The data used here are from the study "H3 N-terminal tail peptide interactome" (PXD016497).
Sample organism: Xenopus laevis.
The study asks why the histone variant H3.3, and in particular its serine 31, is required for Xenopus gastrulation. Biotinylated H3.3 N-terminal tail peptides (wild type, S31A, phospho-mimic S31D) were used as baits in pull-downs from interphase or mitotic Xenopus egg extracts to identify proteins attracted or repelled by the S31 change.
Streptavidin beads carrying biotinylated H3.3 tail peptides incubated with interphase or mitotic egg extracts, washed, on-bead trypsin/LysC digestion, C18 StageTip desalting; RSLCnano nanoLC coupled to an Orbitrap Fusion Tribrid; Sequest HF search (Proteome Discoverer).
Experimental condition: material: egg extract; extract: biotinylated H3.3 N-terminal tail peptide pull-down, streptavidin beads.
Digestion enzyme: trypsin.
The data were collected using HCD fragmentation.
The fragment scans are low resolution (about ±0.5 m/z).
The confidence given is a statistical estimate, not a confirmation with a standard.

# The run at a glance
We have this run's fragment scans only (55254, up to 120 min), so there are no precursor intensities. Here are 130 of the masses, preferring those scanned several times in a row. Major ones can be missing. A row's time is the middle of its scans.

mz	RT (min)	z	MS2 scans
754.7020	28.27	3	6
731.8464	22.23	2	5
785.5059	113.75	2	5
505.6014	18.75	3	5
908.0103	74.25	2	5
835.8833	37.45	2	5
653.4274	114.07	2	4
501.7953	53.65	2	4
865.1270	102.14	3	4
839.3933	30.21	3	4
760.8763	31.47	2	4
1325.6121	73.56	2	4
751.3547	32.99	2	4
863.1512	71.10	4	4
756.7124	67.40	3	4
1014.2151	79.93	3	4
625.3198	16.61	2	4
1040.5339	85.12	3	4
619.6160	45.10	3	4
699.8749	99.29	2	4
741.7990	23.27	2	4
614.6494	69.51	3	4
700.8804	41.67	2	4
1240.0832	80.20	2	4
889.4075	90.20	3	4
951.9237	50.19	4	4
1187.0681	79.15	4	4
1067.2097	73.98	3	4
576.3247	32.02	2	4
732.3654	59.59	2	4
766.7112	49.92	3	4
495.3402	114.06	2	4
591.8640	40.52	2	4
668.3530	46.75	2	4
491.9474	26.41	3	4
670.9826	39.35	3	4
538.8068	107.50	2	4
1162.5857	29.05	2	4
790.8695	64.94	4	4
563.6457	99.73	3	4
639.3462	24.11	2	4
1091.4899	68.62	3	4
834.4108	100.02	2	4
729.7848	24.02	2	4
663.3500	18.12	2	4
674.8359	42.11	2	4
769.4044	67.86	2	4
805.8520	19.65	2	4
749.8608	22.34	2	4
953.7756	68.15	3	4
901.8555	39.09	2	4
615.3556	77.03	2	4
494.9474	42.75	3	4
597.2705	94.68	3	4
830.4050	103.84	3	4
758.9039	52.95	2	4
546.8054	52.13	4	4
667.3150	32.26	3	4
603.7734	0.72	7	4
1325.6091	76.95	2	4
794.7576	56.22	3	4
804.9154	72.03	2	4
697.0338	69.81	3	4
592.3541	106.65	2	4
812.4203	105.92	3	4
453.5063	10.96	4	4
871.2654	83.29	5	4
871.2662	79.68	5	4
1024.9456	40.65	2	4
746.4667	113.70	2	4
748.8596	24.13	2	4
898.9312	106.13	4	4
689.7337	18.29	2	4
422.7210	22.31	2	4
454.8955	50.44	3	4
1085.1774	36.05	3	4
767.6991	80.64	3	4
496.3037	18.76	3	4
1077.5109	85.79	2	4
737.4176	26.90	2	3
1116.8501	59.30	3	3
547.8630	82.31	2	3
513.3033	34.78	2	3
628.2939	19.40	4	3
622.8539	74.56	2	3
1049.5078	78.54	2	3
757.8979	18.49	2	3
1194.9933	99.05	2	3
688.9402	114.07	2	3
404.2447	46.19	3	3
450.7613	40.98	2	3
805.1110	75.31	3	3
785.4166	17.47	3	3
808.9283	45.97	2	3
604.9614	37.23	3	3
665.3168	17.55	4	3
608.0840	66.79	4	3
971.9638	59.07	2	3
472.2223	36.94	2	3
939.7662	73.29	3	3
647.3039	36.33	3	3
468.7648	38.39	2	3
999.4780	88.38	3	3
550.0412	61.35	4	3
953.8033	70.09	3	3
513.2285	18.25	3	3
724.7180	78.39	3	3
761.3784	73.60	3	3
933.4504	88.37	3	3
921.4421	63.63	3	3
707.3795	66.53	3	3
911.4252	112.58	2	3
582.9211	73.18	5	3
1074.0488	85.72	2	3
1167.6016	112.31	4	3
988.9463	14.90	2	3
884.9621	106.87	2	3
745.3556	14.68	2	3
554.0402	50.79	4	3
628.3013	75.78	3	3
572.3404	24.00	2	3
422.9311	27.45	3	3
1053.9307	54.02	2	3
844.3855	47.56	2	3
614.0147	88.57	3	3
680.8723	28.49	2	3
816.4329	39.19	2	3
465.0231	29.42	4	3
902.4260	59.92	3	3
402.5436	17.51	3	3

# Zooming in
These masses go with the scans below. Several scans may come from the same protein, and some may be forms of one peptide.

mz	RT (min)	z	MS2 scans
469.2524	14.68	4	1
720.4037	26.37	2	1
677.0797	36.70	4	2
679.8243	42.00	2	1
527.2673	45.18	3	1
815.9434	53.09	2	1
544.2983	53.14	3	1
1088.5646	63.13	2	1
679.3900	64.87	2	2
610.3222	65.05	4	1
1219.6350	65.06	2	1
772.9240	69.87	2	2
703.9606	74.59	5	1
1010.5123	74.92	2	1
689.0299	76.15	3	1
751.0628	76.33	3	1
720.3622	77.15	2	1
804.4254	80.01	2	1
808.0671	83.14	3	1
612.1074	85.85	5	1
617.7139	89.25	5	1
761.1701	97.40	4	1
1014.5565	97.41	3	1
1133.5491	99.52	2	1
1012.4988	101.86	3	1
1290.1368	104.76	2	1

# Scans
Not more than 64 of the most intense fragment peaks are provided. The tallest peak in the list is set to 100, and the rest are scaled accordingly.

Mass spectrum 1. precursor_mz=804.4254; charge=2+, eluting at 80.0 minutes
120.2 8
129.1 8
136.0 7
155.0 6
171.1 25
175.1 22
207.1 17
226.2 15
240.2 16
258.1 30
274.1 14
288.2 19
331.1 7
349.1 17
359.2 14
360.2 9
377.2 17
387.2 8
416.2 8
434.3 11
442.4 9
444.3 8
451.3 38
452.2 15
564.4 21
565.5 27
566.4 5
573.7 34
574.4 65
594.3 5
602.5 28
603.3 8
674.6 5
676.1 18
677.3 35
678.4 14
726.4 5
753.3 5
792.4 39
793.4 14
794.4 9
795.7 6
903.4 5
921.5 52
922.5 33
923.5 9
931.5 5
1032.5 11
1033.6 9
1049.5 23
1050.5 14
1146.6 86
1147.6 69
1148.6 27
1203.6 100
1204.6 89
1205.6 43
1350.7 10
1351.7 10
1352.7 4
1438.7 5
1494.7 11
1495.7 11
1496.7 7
Potential peptides:
* IGSFGPQEDLLYLR, secure, 99%
Protein: acetyl-CoA carboxylase (acaca.S, A0A1L8H7I7)
Identified fragments: 120.2 is Imm-F, 136.0 is Imm-Y, 171.1 is b2, 175.1 is y1, 240.2 is b3-18, 258.1 is b3, 288.2 is y2, 377.2 is a4, 387.2 is b4-18, 434.3 is a5 or y3-17, 444.3 is b5-18, 451.3 is y3, 452.2 is y3 iso1, 564.4 is y4, 573.7 is y9^2+, 602.5 is y10^2+, 676.1 is y11^2+, 677.3 is y5, 678.4 is y5 iso1, 792.4 is y6, 793.4 is y6 iso1, 921.5 is y7, 922.5 is y7 iso1, 931.5 is b9, 1032.5 is y8-17, 1049.5 is y8, 1050.5 is y8 iso1, 1146.6 is y9, 1147.6 is y9 iso1, 1203.6 is y10, 1204.6 is y10 iso1, 1350.7 is y11, 1351.7 is y11 iso1, 1494.7 is y13, 1495.7 is y13 iso1

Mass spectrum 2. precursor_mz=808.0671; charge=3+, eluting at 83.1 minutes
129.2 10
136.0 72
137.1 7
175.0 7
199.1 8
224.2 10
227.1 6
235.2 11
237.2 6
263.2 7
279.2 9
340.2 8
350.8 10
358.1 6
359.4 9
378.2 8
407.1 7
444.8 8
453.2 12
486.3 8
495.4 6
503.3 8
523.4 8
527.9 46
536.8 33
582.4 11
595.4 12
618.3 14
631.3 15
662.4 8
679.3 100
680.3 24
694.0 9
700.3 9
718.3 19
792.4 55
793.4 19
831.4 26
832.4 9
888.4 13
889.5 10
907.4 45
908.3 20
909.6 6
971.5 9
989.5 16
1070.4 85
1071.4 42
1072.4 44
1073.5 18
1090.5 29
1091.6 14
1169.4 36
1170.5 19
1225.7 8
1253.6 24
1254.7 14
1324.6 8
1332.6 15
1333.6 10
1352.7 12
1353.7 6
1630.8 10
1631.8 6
Potential peptides:
* RFQAQSLGTTYVYDIPEMFR, secure, 99%
Protein: acetyl-CoA carboxylase (acaca.S, A0A1L8H7I7)
Identified fragments: 129.2 is a1, 136.0 is Imm-Y, 175.0 is y1, 227.1 is y3^2+, 340.2 is y5^2+, 407.1 is b7-18^2+, 444.8 is b8^2+, 453.2 is y3, 495.4 is b9^2+, 503.3 is b4, 536.8 is b10-18^2+, 582.4 is y4, 618.3 is b11-18^2+, 631.3 is b5, 662.4 is y5-17, 679.3 is y5, 680.3 is y5 iso1, 700.3 is b6-18, 718.3 is b6, 792.4 is y6, 793.4 is y6 iso1, 831.4 is b7, 832.4 is b7 iso1, 888.4 is b8, 907.4 is y7, 908.3 is y7 iso1, 971.5 is b9-18, 989.5 is b9, 1070.4 is y8, 1071.4 is y8 iso1, 1090.5 is b10, 1091.6 is b10 iso1, 1169.4 is y9, 1170.5 is y9 iso1, 1253.6 is b11, 1254.7 is b11 iso1, 1332.6 is y10, 1333.6 is y10 iso1, 1352.7 is b12, 1353.7 is b12 iso1, 1630.8 is b14, 1631.8 is b14 iso1

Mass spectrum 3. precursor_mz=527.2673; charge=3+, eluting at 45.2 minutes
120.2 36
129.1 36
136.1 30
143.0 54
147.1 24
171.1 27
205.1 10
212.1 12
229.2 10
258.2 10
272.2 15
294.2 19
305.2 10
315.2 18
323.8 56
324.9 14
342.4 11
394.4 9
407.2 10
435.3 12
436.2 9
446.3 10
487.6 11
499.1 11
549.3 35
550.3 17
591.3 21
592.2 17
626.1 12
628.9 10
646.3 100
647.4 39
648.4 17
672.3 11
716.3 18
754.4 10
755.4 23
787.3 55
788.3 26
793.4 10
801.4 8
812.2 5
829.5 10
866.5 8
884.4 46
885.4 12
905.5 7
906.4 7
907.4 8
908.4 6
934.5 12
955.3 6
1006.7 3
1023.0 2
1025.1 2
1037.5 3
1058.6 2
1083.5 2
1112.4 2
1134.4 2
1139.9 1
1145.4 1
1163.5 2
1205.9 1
Potential peptides:
* KVNNSEDFPNLFR, secure, 99%
Protein: a variant or close relative of acetyl-CoA carboxylase (acaca.S, A0A1L8H7I7)
Identified fragments: 120.2 is Imm-F, 272.2 is b5^2+, 305.2 is y2-17, 323.8 is y5^2+, 342.4 is b3, 394.4 is b7^2+, 435.3 is y3, 549.3 is y4, 550.3 is y4 iso1, 646.3 is y5, 647.4 is y5 iso1, 672.3 is b6, 787.3 is b7, 788.3 is b7 iso1, 793.4 is y6, 934.5 is b8, 1037.5 is y8, 1145.4 is b10

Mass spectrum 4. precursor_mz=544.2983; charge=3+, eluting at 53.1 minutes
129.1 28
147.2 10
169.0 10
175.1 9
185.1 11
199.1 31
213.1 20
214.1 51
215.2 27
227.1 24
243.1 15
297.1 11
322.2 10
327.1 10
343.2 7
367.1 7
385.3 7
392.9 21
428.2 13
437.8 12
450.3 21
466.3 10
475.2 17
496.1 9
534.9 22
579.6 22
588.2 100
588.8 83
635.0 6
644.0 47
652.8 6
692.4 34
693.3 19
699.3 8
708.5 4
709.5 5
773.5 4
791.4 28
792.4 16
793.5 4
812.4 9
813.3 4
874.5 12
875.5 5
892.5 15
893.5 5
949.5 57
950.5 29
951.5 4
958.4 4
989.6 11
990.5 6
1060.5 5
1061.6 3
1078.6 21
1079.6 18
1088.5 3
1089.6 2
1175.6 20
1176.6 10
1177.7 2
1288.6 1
Potential peptides:
* GGVLEPEGTVEIKFR, secure, 99%
Protein: acetyl-CoA carboxylase (acaca.S, A0A1L8H7I7)
Identified fragments: 175.1 is y1, 214.1 is b3, 322.2 is y2, 327.1 is b4, 392.9 is y10^3+, 428.2 is a5, 437.8 is y7-18^2+, 450.3 is y3, 466.3 is y8-18^2+, 475.2 is y8^2+, 534.9 is b11^2+, 588.2 is y10^2+, 644.0 is y11-18^2+, 652.8 is y11^2+, 692.4 is y5, 693.3 is y5 iso1, 709.5 is y12^2+, 773.5 is y6-18, 791.4 is y6, 792.4 is y6 iso1, 874.5 is y7-18, 892.5 is y7, 893.5 is y7 iso1, 949.5 is y8, 950.5 is y8 iso1, 1060.5 is y9-18, 1078.6 is y9, 1175.6 is y10, 1176.6 is y10 iso1

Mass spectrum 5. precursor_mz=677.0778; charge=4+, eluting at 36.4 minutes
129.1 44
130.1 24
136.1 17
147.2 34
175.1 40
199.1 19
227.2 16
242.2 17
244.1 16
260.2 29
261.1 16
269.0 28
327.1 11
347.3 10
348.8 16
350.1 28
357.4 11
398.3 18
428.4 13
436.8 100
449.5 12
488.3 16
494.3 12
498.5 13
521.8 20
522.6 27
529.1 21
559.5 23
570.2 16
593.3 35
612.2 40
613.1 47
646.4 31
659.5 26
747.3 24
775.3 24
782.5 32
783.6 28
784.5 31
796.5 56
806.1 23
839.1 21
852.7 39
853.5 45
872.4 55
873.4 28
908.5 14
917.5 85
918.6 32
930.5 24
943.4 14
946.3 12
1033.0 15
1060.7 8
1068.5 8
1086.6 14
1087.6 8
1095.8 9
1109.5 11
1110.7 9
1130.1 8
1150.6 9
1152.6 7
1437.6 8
Potential peptides:
* HMEMYADKESRGGVLEPEGTVEIK, secure, 99%
Protein: acetyl-CoA carboxylase (acaca.S, A0A1L8H7I7)
Identified fragments: 129.1 is y1-18, 136.1 is Imm-Y, 147.2 is y1, 242.2 is y2-18, 260.2 is y2, 269.0 is b2, 398.3 is b3, 436.8 is y8^2+, 488.3 is y4, 498.5 is b13^3+, 529.1 is b4, 612.2 is b16^3+ or b10^2+, 646.4 is y6, 747.3 is b13^2+, 775.3 is y7, 796.5 is b14^2+, 852.7 is b15^2+, 872.4 is y8, 873.4 is y8 iso1, 908.5 is b16-18^2+, 917.5 is b16^2+, 1109.5 is b20^2+

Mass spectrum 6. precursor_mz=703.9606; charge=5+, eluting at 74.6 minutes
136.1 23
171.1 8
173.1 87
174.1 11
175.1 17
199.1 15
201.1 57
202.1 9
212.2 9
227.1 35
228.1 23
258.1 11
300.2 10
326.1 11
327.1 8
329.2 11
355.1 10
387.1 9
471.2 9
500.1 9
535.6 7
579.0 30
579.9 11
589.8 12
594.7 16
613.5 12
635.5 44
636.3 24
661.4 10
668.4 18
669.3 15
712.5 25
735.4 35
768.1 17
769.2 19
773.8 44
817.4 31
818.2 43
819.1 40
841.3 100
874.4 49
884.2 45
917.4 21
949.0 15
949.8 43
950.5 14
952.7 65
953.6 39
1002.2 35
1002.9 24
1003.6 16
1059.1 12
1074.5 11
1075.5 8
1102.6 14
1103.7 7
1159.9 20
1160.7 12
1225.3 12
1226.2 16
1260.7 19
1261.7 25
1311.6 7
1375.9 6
Potential peptides:
* SLVQENPEVAMDSIVHMTQHISPTQRAEIVR, secure, 99%
Protein: acetyl-CoA carboxylase (acaca.S, A0A1L8H7I7)
Identified fragments: 173.1 is a2, 175.1 is y1, 201.1 is b2, 300.2 is b3, 387.1 is y3, 535.6 is y9^2+, 579.0 is y10^2+, 589.8 is y15^3+, 635.5 is y16^3+ or y11^2+, 668.4 is y17^3+, 735.4 is y19^3+, 773.8 is y20^3+, 817.4 is y21^3+, 841.3 is y22^3+, 884.2 is y15^2+, 952.7 is y16^2+, 1002.2 is y17^2+, 1159.9 is y20^2+, 1225.3 is y21^2+, 1260.7 is y22^2+

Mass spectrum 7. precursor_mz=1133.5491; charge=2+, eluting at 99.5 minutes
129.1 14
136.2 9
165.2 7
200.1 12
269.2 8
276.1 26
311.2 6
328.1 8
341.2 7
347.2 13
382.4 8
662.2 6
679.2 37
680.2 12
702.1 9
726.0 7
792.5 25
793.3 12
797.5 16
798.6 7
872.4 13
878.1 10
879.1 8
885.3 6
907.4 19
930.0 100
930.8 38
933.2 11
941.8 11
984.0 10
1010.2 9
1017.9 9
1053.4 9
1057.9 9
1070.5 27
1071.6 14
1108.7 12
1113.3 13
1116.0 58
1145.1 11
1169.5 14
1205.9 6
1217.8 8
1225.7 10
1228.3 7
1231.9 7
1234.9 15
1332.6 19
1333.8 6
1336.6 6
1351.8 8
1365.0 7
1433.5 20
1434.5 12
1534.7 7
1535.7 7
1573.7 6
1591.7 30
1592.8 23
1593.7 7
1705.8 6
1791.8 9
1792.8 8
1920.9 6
Relative to scan 2, the neutral mass is about 156.10 Da lighter. The peaks in common include scan 2's y5, y6, y7, y8, y9 and y10. Moved by the same mass: scan 2's b4 to 347.2 (b3 here).
Potential peptides:
* FQAQSLGTTYVYDIPEMFR, secure, 99%
Protein: acetyl-CoA carboxylase (acaca.S, A0A1L8H7I7)
Identified fragments: 136.2 is Imm-Y, 276.1 is b2, 347.2 is b3, 662.2 is y5-17, 679.2 is y5, 680.2 is y5 iso1, 792.5 is y6, 793.3 is y6 iso1, 907.4 is y7, 1053.4 is y8-17, 1070.5 is y8, 1071.6 is y8 iso1, 1169.5 is y9, 1332.6 is y10, 1333.8 is y10 iso1, 1433.5 is y11, 1434.5 is y11 iso1, 1534.7 is y12, 1535.7 is y12 iso1, 1573.7 is y13-18, 1591.7 is y13, 1592.8 is y13 iso1, 1791.8 is y15, 1792.8 is y15 iso1

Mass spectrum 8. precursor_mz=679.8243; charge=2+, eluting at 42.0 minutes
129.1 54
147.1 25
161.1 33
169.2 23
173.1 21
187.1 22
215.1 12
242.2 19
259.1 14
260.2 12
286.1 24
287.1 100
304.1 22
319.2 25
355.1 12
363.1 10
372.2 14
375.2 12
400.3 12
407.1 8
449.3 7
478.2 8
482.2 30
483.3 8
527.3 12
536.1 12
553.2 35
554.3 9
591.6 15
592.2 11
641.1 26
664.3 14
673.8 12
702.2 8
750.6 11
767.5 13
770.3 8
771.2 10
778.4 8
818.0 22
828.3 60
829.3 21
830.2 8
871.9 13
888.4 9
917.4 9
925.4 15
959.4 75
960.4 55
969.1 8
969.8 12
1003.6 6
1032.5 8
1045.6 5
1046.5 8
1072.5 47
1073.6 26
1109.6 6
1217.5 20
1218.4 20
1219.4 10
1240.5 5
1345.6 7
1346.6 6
Potential peptides:
* TGQIMFQAYGDK, secure, 99%
Protein: acetyl-CoA carboxylase (acaca.S, A0A1L8H7I7)
Identified fragments: 129.1 is y1-18, 147.1 is y1, 259.1 is a3, 287.1 is b3, 319.2 is y3, 372.2 is a4, 400.3 is b4, 482.2 is y4, 483.3 is y4 iso1, 553.2 is y5, 554.3 is y5 iso1, 664.3 is y6-17, 778.4 is a7, 828.3 is y7, 829.3 is y7 iso1, 959.4 is y8, 960.4 is y8 iso1, 1072.5 is y9, 1073.6 is y9 iso1, 1240.5 is y11-17

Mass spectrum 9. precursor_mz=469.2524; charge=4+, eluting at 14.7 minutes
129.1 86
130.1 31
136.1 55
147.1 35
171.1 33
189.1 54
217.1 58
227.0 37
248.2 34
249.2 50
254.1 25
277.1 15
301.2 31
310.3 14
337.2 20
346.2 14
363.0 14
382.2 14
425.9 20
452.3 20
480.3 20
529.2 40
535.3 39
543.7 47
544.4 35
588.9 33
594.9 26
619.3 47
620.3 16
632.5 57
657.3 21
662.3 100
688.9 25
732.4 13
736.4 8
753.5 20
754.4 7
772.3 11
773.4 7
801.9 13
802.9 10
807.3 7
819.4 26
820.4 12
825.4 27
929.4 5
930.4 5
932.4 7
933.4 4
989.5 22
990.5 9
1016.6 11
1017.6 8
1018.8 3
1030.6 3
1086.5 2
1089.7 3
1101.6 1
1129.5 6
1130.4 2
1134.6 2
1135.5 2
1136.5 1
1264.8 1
Potential peptides:
* LGTPEISSADRKELETK, secure, 99%
Protein: acetyl-CoA carboxylase (acaca.S, A0A1L8H7I7)
Identified fragments: 129.1 is y1-18, 147.1 is y1, 171.1 is b2, 189.1 is y3^2+, 248.2 is y2, 254.1 is b3-18, 310.3 is y5^2+, 452.3 is y7^2+, 480.3 is b5-18, 535.3 is y14^3+, 588.9 is y10^2+, 619.3 is y5, 620.3 is y5 iso1, 632.5 is y11^2+, 688.9 is y12^2+, 753.5 is y13^2+, 801.9 is y14^2+, 1089.7 is y9

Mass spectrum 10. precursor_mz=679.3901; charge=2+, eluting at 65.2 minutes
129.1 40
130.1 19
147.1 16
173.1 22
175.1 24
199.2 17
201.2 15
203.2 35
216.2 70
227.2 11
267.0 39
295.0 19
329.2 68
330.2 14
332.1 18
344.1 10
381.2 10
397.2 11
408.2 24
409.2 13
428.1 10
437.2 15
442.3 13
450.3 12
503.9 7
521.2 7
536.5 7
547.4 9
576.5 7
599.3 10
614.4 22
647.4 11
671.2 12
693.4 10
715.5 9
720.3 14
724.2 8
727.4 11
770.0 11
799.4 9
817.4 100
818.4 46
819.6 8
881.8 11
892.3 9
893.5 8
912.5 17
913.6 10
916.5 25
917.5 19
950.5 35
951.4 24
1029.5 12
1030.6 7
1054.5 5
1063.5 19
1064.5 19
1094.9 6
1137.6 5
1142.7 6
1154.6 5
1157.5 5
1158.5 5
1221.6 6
Potential peptides:
* TNLIVPPEIYAK, secure, 99%
Protein: acetyl-CoA carboxylase (acaca.S, A0A1L8H7I7)
Identified fragments: 129.1 is y1-18, 147.1 is y1, 199.2 is b2-17, 201.2 is y2-17, 216.2 is b2, 329.2 is b3, 381.2 is y3, 442.3 is b4, 720.3 is y6, 799.4 is y7-18, 817.4 is y7, 818.4 is y7 iso1, 916.5 is y8, 917.5 is y8 iso1, 1029.5 is y9, 1030.6 is y9 iso1, 1142.7 is y10

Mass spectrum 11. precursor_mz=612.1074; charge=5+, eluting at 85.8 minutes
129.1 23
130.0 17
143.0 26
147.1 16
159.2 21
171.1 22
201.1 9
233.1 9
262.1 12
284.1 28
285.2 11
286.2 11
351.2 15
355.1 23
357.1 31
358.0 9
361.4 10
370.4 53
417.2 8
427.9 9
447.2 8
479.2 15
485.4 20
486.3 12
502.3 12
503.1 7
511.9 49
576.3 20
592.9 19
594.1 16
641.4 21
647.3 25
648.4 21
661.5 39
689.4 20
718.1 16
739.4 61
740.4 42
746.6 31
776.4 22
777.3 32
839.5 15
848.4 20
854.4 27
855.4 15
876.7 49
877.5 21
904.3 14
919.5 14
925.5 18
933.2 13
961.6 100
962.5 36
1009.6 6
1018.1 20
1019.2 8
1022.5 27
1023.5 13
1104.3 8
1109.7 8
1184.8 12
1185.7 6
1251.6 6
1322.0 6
Potential peptides:
* IGLAEEIRHMFHVAWEDPADPYKGFK, secure, 99%
Protein: acetyl-CoA carboxylase (acaca.S, A0A1L8H7I7)
Identified fragments: 129.1 is y1-18, 143.0 is a2 or b3^2+, 147.1 is y1, 159.2 is Imm-W, 171.1 is b2, 284.1 is b3, 351.2 is y3, 355.1 is b4, 370.4 is y6^2+, 427.9 is y7^2+, 479.2 is y4, 511.9 is y9^2+ or b13^3+, 739.4 is y6, 854.4 is y7, 855.4 is y7 iso1, 925.5 is y8, 1018.1 is b17^2+, 1022.5 is y9, 1023.5 is y9 iso1

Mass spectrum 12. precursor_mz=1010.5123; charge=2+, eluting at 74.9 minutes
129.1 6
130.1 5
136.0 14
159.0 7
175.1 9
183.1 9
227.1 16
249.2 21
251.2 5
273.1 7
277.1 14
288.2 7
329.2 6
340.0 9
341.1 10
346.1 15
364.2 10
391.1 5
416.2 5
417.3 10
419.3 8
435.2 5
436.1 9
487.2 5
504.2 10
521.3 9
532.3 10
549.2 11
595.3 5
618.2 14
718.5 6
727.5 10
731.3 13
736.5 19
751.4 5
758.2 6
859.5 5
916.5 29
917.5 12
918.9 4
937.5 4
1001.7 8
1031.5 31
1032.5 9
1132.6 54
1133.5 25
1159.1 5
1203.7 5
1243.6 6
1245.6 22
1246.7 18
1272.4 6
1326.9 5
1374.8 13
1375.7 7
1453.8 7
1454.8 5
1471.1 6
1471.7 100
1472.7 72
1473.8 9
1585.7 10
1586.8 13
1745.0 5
Potential peptides:
* IYSANPELTDGQIQAMLR, secure, 99%
Protein: acetyl-CoA carboxylase (acaca.S, A0A1L8H7I7)
Identified fragments: 136.0 is Imm-Y, 175.1 is y1, 249.2 is a2, 277.1 is b2, 288.2 is y2, 346.1 is b3-18, 364.2 is b3, 417.3 is b4-18, 419.3 is y3, 435.2 is b4, 521.3 is a5, 532.3 is b5-17, 549.2 is b5, 618.2 is y5 or a6, 727.5 is y13-18^2+, 731.3 is y6, 736.5 is y13^2+, 758.2 is b7-17, 859.5 is y7, 916.5 is y8, 917.5 is y8 iso1, 1001.7 is p-18^2+, 1031.5 is y9, 1032.5 is y9 iso1, 1132.6 is y10, 1133.5 is y10 iso1, 1245.6 is y11, 1246.7 is y11 iso1, 1374.8 is y12, 1375.7 is y12 iso1, 1453.8 is y13-18, 1471.7 is y13, 1472.7 is y13 iso1, 1585.7 is y14, 1586.8 is y14 iso1

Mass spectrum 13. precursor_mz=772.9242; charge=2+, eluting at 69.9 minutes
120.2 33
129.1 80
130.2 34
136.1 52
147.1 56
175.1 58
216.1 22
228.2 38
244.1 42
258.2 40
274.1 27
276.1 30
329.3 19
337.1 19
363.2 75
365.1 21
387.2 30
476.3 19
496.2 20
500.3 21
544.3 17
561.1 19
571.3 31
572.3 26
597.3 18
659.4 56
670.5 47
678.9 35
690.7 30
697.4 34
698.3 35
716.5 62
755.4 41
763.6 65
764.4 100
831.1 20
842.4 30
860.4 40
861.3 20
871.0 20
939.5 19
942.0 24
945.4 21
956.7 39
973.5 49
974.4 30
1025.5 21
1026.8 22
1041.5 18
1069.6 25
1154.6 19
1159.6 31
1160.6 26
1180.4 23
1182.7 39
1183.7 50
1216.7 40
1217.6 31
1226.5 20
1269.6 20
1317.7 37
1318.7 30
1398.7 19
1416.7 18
Potential peptides:
* INTGWLDRLISEK, secure, 99%
Protein: acetyl-CoA carboxylase (acaca.S, A0A1L8H7I7)
Identified fragments: 129.1 is y1-18, 147.1 is y1, 228.2 is b2, 276.1 is y2, 329.3 is b3, 363.2 is y3, 476.3 is y4, 544.3 is a5, 659.4 is y11^2+, 716.5 is y12^2+, 764.4 is p-18^2+, 842.4 is y7-18, 860.4 is y7, 861.3 is y7 iso1, 939.5 is b8-17, 973.5 is y8, 974.4 is y8 iso1, 1069.6 is b9, 1159.6 is y9, 1160.6 is y9 iso1, 1182.7 is b10, 1216.7 is y10, 1217.6 is y10 iso1, 1269.6 is b11, 1317.7 is y11, 1318.7 is y11 iso1, 1398.7 is b12

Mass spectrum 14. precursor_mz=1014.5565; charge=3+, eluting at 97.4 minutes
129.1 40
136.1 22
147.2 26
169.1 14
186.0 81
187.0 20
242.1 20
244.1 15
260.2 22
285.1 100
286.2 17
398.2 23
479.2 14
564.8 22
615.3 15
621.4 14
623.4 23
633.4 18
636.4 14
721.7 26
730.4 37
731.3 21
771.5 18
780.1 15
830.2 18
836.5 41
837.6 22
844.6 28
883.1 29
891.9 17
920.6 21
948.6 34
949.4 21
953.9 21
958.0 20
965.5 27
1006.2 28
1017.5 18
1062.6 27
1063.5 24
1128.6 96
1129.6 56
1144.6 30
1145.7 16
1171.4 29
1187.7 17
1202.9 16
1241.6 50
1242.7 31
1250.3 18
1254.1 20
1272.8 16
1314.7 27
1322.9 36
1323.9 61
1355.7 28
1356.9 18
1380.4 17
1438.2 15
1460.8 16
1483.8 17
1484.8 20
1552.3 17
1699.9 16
Potential peptides:
* GQVLPAHTLLNTVDVELIYEGEKYVLK, secure, 99%
Protein: acetyl-CoA carboxylase (acaca.S, A0A1L8H7I7)
Identified fragments: 129.1 is y1-18, 136.1 is Imm-Y, 147.2 is y1, 186.0 is b2, 242.1 is y2-18, 260.2 is y2, 285.1 is b3, 398.2 is b4, 564.8 is y9^2+, 621.4 is y10^2+, 623.4 is b12^2+, 633.4 is y16^3+ or y5-17, 730.4 is b14^2+, 780.1 is b15^2+, 836.5 is y7, 837.6 is y7 iso1, 844.6 is b16^2+, 948.6 is b18-18^2+, 958.0 is b18^2+, 965.5 is y8, 1128.6 is y9, 1129.6 is y9 iso1, 1144.6 is b11, 1145.7 is b11 iso1, 1187.7 is b22-18^2+, 1241.6 is y10, 1242.7 is y10 iso1, 1322.9 is y23^2+, 1483.8 is y12

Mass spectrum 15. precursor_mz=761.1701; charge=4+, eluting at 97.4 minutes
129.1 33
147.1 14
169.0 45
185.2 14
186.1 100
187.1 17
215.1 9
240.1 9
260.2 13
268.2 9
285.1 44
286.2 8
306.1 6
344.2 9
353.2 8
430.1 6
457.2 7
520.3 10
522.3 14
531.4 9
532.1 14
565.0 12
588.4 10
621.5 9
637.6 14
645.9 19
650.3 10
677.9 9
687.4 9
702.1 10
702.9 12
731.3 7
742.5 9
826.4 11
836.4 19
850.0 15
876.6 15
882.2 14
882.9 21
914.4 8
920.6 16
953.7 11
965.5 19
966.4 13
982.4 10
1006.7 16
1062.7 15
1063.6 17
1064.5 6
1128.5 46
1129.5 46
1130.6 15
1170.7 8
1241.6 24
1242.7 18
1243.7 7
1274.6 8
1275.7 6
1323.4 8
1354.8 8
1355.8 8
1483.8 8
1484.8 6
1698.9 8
Same neutral mass as scan 14, at another charge and at about the same time. Shared peaks include that scan's y2, y7, y8, y9, y9^2+, y10, y10^2+ and y12.
Potential peptides:
* GQVLPAHTLLNTVDVELIYEGEKYVLK, secure, 99%
Protein: acetyl-CoA carboxylase (acaca.S, A0A1L8H7I7)
Identified fragments: 129.1 is y1-18, 147.1 is y1, 169.0 is b2-17, 186.1 is b2, 260.2 is y2, 268.2 is b3-17, 285.1 is b3, 522.3 is y4, 565.0 is y9^2+, 621.5 is y10^2+, 650.3 is y5, 677.9 is y11^2+, 742.5 is y12^2+, 826.4 is y21^3+, 836.4 is y7, 882.2 is y23^3+, 965.5 is y8, 966.4 is y8 iso1, 1006.7 is y17^2+, 1128.5 is y9, 1241.6 is y10, 1242.7 is y10 iso1, 1274.6 is y22^2+, 1354.8 is y11, 1355.8 is y11 iso1, 1483.8 is y12, 1484.8 is y12 iso1

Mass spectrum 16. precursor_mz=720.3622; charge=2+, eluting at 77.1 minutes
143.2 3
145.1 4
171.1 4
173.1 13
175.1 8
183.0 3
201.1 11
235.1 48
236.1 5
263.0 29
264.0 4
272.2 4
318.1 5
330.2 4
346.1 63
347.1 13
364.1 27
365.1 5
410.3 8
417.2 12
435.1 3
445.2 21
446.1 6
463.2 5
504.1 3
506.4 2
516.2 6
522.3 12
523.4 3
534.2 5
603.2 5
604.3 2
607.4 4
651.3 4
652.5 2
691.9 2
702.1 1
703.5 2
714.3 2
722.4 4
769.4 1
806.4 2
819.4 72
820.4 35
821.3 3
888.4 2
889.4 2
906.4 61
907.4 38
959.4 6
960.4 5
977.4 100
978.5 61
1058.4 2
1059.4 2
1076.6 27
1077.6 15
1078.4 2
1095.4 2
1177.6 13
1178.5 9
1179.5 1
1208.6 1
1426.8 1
Potential peptides:
* DFTVASPAEFVTR, secure, 99%
Protein: acetyl-CoA carboxylase (acaca.S, A0A1L8H7I7)
Identified fragments: 175.1 is y1, 235.1 is a2, 263.0 is b2, 346.1 is b3-18, 364.1 is b3, 365.1 is b3 iso1, 410.3 is y7^2+, 435.1 is a4, 445.2 is b4-18, 463.2 is b4, 506.4 is a5, 516.2 is b5-18, 522.3 is y4, 523.4 is y4 iso1, 534.2 is b5, 603.2 is b6-18, 604.3 is b6-18 iso1, 651.3 is y5, 722.4 is y6, 819.4 is y7, 820.4 is y7 iso1, 888.4 is y8-18, 906.4 is y8, 907.4 is y8 iso1, 959.4 is y9-18, 977.4 is y9, 978.5 is y9 iso1, 1059.4 is y10-17, 1076.6 is y10, 1077.6 is y10 iso1, 1177.6 is y11, 1178.5 is y11 iso1

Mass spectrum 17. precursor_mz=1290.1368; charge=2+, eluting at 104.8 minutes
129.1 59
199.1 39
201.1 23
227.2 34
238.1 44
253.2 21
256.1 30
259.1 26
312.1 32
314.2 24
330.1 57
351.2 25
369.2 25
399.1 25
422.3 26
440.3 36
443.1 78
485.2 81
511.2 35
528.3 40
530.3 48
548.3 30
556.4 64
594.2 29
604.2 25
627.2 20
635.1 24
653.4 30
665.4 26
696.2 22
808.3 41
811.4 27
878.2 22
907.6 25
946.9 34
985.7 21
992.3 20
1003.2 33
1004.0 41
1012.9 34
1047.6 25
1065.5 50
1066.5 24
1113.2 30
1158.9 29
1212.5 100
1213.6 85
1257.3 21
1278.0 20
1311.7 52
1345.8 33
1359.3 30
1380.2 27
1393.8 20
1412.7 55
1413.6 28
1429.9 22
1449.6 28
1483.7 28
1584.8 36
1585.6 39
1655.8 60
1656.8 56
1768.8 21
Potential peptides:
* IIEEAPASIATATVFEQMEQCAVK, secure, 99%
Protein: acetyl-CoA carboxylase (acaca.S, A0A1L8H7I7)
Identified fragments: 129.1 is y1-18, 199.1 is a2, 227.2 is b2, 485.2 is b4, 528.3 is a5, 530.3 is y5-18, 548.3 is y5, 556.4 is b5, 653.4 is b6, 808.3 is y7, 811.4 is b8, 1012.9 is y19^2+, 1047.6 is y9-18, 1065.5 is y9, 1066.5 is y9 iso1, 1212.5 is y10, 1213.6 is y10 iso1, 1311.7 is y11, 1412.7 is y12, 1413.6 is y12 iso1, 1483.7 is y13, 1584.8 is y14, 1655.8 is y15, 1656.8 is y15 iso1, 1768.8 is y16

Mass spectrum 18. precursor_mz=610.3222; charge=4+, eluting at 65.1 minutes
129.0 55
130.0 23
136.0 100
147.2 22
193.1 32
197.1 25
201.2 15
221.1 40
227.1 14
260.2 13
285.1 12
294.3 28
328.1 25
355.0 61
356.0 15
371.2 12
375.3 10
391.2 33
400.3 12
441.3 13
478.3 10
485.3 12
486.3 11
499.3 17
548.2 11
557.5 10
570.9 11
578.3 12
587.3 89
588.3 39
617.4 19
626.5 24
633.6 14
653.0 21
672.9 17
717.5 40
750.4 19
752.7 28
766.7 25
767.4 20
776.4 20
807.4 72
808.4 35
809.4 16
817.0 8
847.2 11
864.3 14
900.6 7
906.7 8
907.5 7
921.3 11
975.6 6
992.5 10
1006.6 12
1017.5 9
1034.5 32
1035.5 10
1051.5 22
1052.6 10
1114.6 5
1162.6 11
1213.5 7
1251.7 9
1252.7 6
Potential peptides:
* GYVKDADDGLKAAEVVGYPVMIK, secure, 99%
Protein: acetyl-CoA carboxylase (acaca.S, A0A1L8H7I7)
Identified fragments: 129.0 is y1-18, 136.0 is Imm-Y, 147.2 is y1, 193.1 is a2, 221.1 is b2, 260.2 is y2, 294.3 is y5^2+, 375.3 is b7^2+, 391.2 is y3, 587.3 is y5, 588.3 is y5 iso1, 617.4 is b12^2+ or b6-17, 653.0 is b13^2+, 717.5 is b14^2+, 750.4 is y6, 766.7 is b15^2+, 807.4 is y7, 808.4 is y7 iso1, 864.3 is b8, 921.3 is b9, 1017.5 is b10-17, 1034.5 is b10, 1035.5 is b10 iso1, 1162.6 is b11

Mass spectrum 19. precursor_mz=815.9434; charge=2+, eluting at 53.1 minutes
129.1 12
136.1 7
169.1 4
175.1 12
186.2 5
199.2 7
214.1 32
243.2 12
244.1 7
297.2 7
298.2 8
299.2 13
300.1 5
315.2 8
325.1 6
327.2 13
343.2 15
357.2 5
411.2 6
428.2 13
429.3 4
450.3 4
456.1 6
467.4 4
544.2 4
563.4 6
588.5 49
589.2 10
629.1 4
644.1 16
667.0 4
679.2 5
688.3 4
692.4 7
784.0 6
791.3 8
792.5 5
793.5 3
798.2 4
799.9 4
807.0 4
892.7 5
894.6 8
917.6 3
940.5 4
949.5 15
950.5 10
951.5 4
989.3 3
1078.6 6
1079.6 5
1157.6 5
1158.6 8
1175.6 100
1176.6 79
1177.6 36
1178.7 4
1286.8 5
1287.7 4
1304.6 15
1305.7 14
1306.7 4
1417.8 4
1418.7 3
The same neutral mass as scan 4, in a different charge state and at about the same time. Shared peaks include that scan's y1, y3, y5, y6, y8, y9, y10 and y10^2+.
Potential peptides:
* GGVLEPEGTVEIKFR, secure, 99%
Protein: acetyl-CoA carboxylase (acaca.S, A0A1L8H7I7)
Identified fragments: 175.1 is y1, 186.2 is a3, 214.1 is b3, 299.2 is a4, 327.2 is b4, 428.2 is a5, 450.3 is y3, 456.1 is b5, 563.4 is y4, 588.5 is y10^2+, 692.4 is y5, 791.3 is y6, 792.5 is y6 iso1, 807.0 is p-18^2+, 949.5 is y8, 950.5 is y8 iso1, 1078.6 is y9, 1079.6 is y9 iso1, 1157.6 is y10-18, 1158.6 is y10-17, 1175.6 is y10, 1176.6 is y10 iso1, 1286.8 is y11-18, 1304.6 is y11, 1305.7 is y11 iso1, 1417.8 is y12, 1418.7 is y12 iso1

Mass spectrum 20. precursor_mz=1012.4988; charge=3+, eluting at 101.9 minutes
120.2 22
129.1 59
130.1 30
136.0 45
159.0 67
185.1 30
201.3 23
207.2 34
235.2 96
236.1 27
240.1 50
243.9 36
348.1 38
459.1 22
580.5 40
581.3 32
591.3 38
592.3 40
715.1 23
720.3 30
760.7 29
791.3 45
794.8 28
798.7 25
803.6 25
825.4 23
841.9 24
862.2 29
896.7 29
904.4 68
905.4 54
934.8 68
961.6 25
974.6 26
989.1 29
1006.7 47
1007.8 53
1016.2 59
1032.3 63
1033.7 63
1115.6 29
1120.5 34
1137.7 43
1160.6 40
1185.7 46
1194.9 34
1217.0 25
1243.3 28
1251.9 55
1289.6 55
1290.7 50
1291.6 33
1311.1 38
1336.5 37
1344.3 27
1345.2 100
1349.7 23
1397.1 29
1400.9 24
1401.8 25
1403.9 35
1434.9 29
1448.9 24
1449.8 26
Potential peptides:
* AYLWDNNKDVVEWLEKQLAEEEGTR, secure, 99%
Protein: acetyl-CoA carboxylase (acaca.S, A0A1L8H7I7)
Identified fragments: 136.0 is Imm-Y, 159.0 is Imm-W, 207.2 is a2, 235.2 is b2, 348.1 is b3, 591.3 is y5, 720.3 is y6, 791.3 is y7, 794.8 is y13^2+, 896.7 is y22^3+, 904.4 is y8, 934.8 is y23^3+, 989.1 is y24^3+, 1006.7 is p-18^3+, 1016.2 is y17^2+, 1120.5 is b9, 1160.6 is y10, 1251.9 is y21^2+, 1289.6 is y11, 1290.7 is y11 iso1

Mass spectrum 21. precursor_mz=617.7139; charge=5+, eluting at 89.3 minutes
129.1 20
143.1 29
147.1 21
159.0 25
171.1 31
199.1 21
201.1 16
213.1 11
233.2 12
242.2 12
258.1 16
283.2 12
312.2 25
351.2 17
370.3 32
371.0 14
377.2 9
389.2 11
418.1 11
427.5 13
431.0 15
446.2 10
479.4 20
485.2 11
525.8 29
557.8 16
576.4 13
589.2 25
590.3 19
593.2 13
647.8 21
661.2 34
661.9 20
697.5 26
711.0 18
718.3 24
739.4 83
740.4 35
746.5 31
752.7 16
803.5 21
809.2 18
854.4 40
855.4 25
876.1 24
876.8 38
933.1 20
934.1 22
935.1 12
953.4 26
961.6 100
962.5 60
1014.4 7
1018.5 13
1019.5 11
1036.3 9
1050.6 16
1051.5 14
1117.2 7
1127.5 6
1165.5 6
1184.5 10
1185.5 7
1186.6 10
Potential peptides:
* IGLAEEIRHMFHVAWEDPVDPYKGFK, secure, 99%
Protein: a variant or close relative of acetyl-CoA carboxylase (acaca.S, A0A1L8H7I7)
Identified fragments: 129.1 is y1-18, 143.1 is a2, 147.1 is y1, 159.0 is Imm-W, 171.1 is b2, 351.2 is y3, 370.3 is y6^2+, 525.8 is y9^2+, 647.8 is y11^2+, 739.4 is y6, 740.4 is y6 iso1, 854.4 is y7, 855.4 is y7 iso1, 953.4 is y8, 1018.5 is b17^2+, 1050.6 is y9, 1051.5 is y9 iso1, 1165.5 is y10

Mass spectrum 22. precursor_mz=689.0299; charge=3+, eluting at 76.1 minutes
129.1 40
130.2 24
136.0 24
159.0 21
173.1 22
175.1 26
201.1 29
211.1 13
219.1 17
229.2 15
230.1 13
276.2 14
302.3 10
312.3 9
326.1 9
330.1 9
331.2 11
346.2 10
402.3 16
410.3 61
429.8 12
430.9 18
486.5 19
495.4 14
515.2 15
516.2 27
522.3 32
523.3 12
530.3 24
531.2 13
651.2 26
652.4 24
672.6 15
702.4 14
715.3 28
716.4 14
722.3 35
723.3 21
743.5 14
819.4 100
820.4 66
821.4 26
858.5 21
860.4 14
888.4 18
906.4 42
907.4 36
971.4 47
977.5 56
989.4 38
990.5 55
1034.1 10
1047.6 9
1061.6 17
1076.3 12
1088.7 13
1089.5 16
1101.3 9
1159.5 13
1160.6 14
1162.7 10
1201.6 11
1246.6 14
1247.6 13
Compared with scan 16, this peptide measures about 625.36 Da heavier. Shared peaks include scan 16's y1, y4, y5, y6, y7, y7^2+, y8 and y9. Shifted by that mass: that scan's b2 to 888.4 (b7 here), b3 to 989.4 (b8 here), b5 to 1159.5 (b10 here).
Potential peptides:
* IDLQRDFTVASPAEFVTR, secure, 99%
Protein: a variant or close relative of acetyl-CoA carboxylase (acaca.S, A0A1L8H7I7)
Identified fragments: 175.1 is y1, 201.1 is a2, 211.1 is b2-18, 276.2 is y2, 410.3 is y7^2+, 495.4 is b8^2+, 522.3 is y4, 523.3 is y4 iso1, 651.2 is y5, 672.6 is b12^2+, 722.3 is y6, 819.4 is y7, 820.4 is y7 iso1, 860.4 is a7, 888.4 is b7, 906.4 is y8, 971.4 is b8-18, 977.5 is y9, 989.4 is b8, 1159.5 is b10, 1246.6 is b11, 1247.6 is b11 iso1

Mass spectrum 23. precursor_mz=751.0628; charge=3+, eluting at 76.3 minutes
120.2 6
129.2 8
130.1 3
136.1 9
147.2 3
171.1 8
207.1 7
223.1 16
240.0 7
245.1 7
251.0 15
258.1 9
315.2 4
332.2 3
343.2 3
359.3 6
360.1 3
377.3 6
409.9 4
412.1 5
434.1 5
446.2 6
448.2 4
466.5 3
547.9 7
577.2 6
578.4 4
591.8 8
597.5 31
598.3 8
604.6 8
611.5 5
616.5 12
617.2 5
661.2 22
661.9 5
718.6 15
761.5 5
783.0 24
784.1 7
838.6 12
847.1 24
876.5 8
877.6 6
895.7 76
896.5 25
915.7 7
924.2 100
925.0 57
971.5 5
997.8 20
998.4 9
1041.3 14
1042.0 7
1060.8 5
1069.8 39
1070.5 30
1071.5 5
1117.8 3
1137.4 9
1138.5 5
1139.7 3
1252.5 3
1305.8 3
Compared with scan 1, the neutral mass is about 643.33 Da heavier. Shared peaks include scan 1's b2 and b3. Moved by the same mass, divided by the ion's charge: that scan's y9^2+ to 895.7 (y15^2+ here), y10^2+ to 924.2 (y16^2+ here), y11^2+ to 997.8 (y17^2+ here).
Potential peptides:
* IGSFGPQEDLLYLRASELSR, secure, 99%
Protein: acetyl-CoA carboxylase (acaca.S, A0A1L8H7I7)
Identified fragments: 120.2 is Imm-F, 136.1 is Imm-Y, 171.1 is b2, 240.0 is b3-18, 245.1 is y2-17, 258.1 is b3, 377.3 is a4, 409.9 is y7^2+, 547.9 is y9^2+, 597.5 is y15^3+, 604.6 is y10^2+, 616.5 is y16^3+, 661.2 is y11^2+ or b12^2+, 718.6 is y12^2+, 783.0 is y13^2+, 847.1 is y14^2+, 895.7 is y15^2+, 924.2 is y16^2+, 997.8 is y17^2+, 1041.3 is y18^2+, 1069.8 is y19^2+

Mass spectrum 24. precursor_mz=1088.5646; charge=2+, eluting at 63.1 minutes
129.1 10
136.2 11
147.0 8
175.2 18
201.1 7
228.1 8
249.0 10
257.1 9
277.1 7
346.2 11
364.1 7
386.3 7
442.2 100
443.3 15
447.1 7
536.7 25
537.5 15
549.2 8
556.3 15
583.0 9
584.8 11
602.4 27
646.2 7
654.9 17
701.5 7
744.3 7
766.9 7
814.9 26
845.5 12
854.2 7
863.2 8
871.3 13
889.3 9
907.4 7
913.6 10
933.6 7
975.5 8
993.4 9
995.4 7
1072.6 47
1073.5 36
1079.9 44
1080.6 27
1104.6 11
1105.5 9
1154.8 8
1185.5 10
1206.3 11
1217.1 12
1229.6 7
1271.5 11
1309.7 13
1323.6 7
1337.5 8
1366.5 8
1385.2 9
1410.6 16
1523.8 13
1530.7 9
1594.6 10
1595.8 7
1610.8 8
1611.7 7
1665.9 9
Compared with scan 12, this peptide measures about 156.10 Da heavier. The peaks in common include that scan's b2, b3, b5 and y1. Shifted by that mass, divided by the ion's charge: that scan's y8 to 1072.6 (y9 here), y13^2+ to 814.9 (y14^2+ here).
Potential peptides:
* IYSANPELTDGQIQAMLRR, secure, 99%
Protein: acetyl-CoA carboxylase (acaca.S, A0A1L8H7I7)
Identified fragments: 136.2 is Imm-Y, 175.2 is y1, 249.0 is a2, 277.1 is b2, 346.2 is b3-18, 364.1 is b3, 549.2 is b5, 701.5 is y12^2+, 814.9 is y14^2+, 871.3 is b8-17 or y15^2+, 907.4 is y16^2+, 1072.6 is y9, 1073.5 is y9 iso1, 1079.9 is p-18^2+, 1104.6 is b10, 1105.5 is b10 iso1, 1271.5 is b12-18 or y11-17, 1530.7 is b14 or y13, 1610.8 is y14-17, 1611.7 is y14-17 iso1

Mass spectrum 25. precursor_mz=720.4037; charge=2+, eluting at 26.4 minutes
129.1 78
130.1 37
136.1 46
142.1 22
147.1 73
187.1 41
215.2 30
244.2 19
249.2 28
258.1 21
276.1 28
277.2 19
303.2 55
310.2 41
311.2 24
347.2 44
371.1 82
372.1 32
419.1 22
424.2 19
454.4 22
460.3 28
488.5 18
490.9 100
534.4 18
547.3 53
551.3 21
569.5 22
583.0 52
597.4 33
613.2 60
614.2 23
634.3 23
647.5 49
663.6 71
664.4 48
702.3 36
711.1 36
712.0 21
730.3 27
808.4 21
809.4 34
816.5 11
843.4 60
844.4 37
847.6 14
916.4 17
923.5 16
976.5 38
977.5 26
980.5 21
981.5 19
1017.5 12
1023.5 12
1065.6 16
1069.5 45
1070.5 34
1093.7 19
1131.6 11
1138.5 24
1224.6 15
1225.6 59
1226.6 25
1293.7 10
Potential peptides:
* RVDPVYIHLAEK, secure, 99%
Protein: acetyl-CoA carboxylase (acaca.S, A0A1L8H7I7)
Identified fragments: 129.1 is a1, 136.1 is Imm-Y, 147.1 is y1, 258.1 is y2-18, 276.1 is y2, 347.2 is y3, 371.1 is b3, 460.3 is y4, 490.9 is b8^2+, 547.3 is b9^2+, 583.0 is b10^2+, 597.4 is y5, 647.5 is b11^2+, 711.1 is p-18^2+, 730.3 is b6, 843.4 is b7, 844.4 is b7 iso1, 980.5 is b8, 1065.6 is a9, 1069.5 is y9, 1070.5 is y9 iso1, 1093.7 is b9, 1293.7 is b11

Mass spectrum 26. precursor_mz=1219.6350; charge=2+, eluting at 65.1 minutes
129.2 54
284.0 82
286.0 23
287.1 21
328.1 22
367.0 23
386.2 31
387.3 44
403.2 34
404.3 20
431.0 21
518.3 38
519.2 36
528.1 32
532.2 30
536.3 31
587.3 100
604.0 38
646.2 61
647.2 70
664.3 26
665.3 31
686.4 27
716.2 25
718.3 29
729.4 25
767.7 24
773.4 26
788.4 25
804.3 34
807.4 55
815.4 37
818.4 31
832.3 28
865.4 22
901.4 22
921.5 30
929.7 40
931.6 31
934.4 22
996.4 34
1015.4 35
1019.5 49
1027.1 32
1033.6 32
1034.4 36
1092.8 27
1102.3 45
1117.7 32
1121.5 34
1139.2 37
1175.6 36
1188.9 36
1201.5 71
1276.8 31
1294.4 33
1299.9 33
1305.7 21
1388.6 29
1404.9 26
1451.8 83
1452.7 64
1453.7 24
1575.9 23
The same neutral mass as scan 18, at another charge and at about the same time. The peaks in common include scan 18's b9, b10, y5 and y7.
Potential peptides:
* GYVKDADDGLKAAEVVGYPVMIK, probable, 90%
Protein: acetyl-CoA carboxylase (acaca.S, A0A1L8H7I7)
Identified fragments: 129.2 is y1-18, 431.0 is b4-17, 587.3 is y5, 788.4 is y15^2+, 807.4 is y7, 921.5 is b9, 996.4 is y19^2+, 1034.4 is b10, 1276.8 is y12, 1404.9 is y13

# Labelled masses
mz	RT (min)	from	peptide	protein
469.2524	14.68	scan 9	LGTPEISSADRKELETK	acaca.S
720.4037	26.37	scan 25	RVDPVYIHLAEK	acaca.S
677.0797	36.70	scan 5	HMEMYADKESRGGVLEPEGTVEIK	acaca.S
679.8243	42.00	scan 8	TGQIMFQAYGDK	acaca.S
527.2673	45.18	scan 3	KVNNSEDFPNLFR	a variant or close relative of acaca.S
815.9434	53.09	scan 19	GGVLEPEGTVEIKFR	acaca.S
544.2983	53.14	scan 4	GGVLEPEGTVEIKFR	acaca.S
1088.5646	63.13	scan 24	IYSANPELTDGQIQAMLRR	acaca.S
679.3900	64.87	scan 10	TNLIVPPEIYAK	acaca.S
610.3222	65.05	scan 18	GYVKDADDGLKAAEVVGYPVMIK	acaca.S
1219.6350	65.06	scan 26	GYVKDADDGLKAAEVVGYPVMIK	acaca.S
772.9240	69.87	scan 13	INTGWLDRLISEK	acaca.S
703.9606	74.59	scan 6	SLVQENPEVAMDSIVHMTQHISPTQRAEIVR	acaca.S
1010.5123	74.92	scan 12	IYSANPELTDGQIQAMLR	acaca.S
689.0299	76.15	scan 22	IDLQRDFTVASPAEFVTR	a variant or close relative of acaca.S
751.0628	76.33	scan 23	IGSFGPQEDLLYLRASELSR	acaca.S
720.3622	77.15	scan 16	DFTVASPAEFVTR	acaca.S
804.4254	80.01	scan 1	IGSFGPQEDLLYLR	acaca.S
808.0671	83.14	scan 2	RFQAQSLGTTYVYDIPEMFR	acaca.S
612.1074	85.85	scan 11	IGLAEEIRHMFHVAWEDPADPYKGFK	acaca.S
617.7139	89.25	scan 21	IGLAEEIRHMFHVAWEDPVDPYKGFK	a variant or close relative of acaca.S
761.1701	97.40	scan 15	GQVLPAHTLLNTVDVELIYEGEKYVLK	acaca.S
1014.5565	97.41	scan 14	GQVLPAHTLLNTVDVELIYEGEKYVLK	acaca.S
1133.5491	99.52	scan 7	FQAQSLGTTYVYDIPEMFR	acaca.S
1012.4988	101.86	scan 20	AYLWDNNKDVVEWLEKQLAEEEGTR	acaca.S
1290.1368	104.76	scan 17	IIEEAPASIATATVFEQMEQCAVK	acaca.S

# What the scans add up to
- Scans 1, 2, 3, 4, 5, 6, 7, 8, 9, 10, 11, 12, 13, 14, 15, 16, 17, 18, 19, 20, 21, 22, 23, 24, 25 and 26: 23 peptides of acetyl-CoA carboxylase (acaca.S, A0A1L8H7I7) or of its close relatives.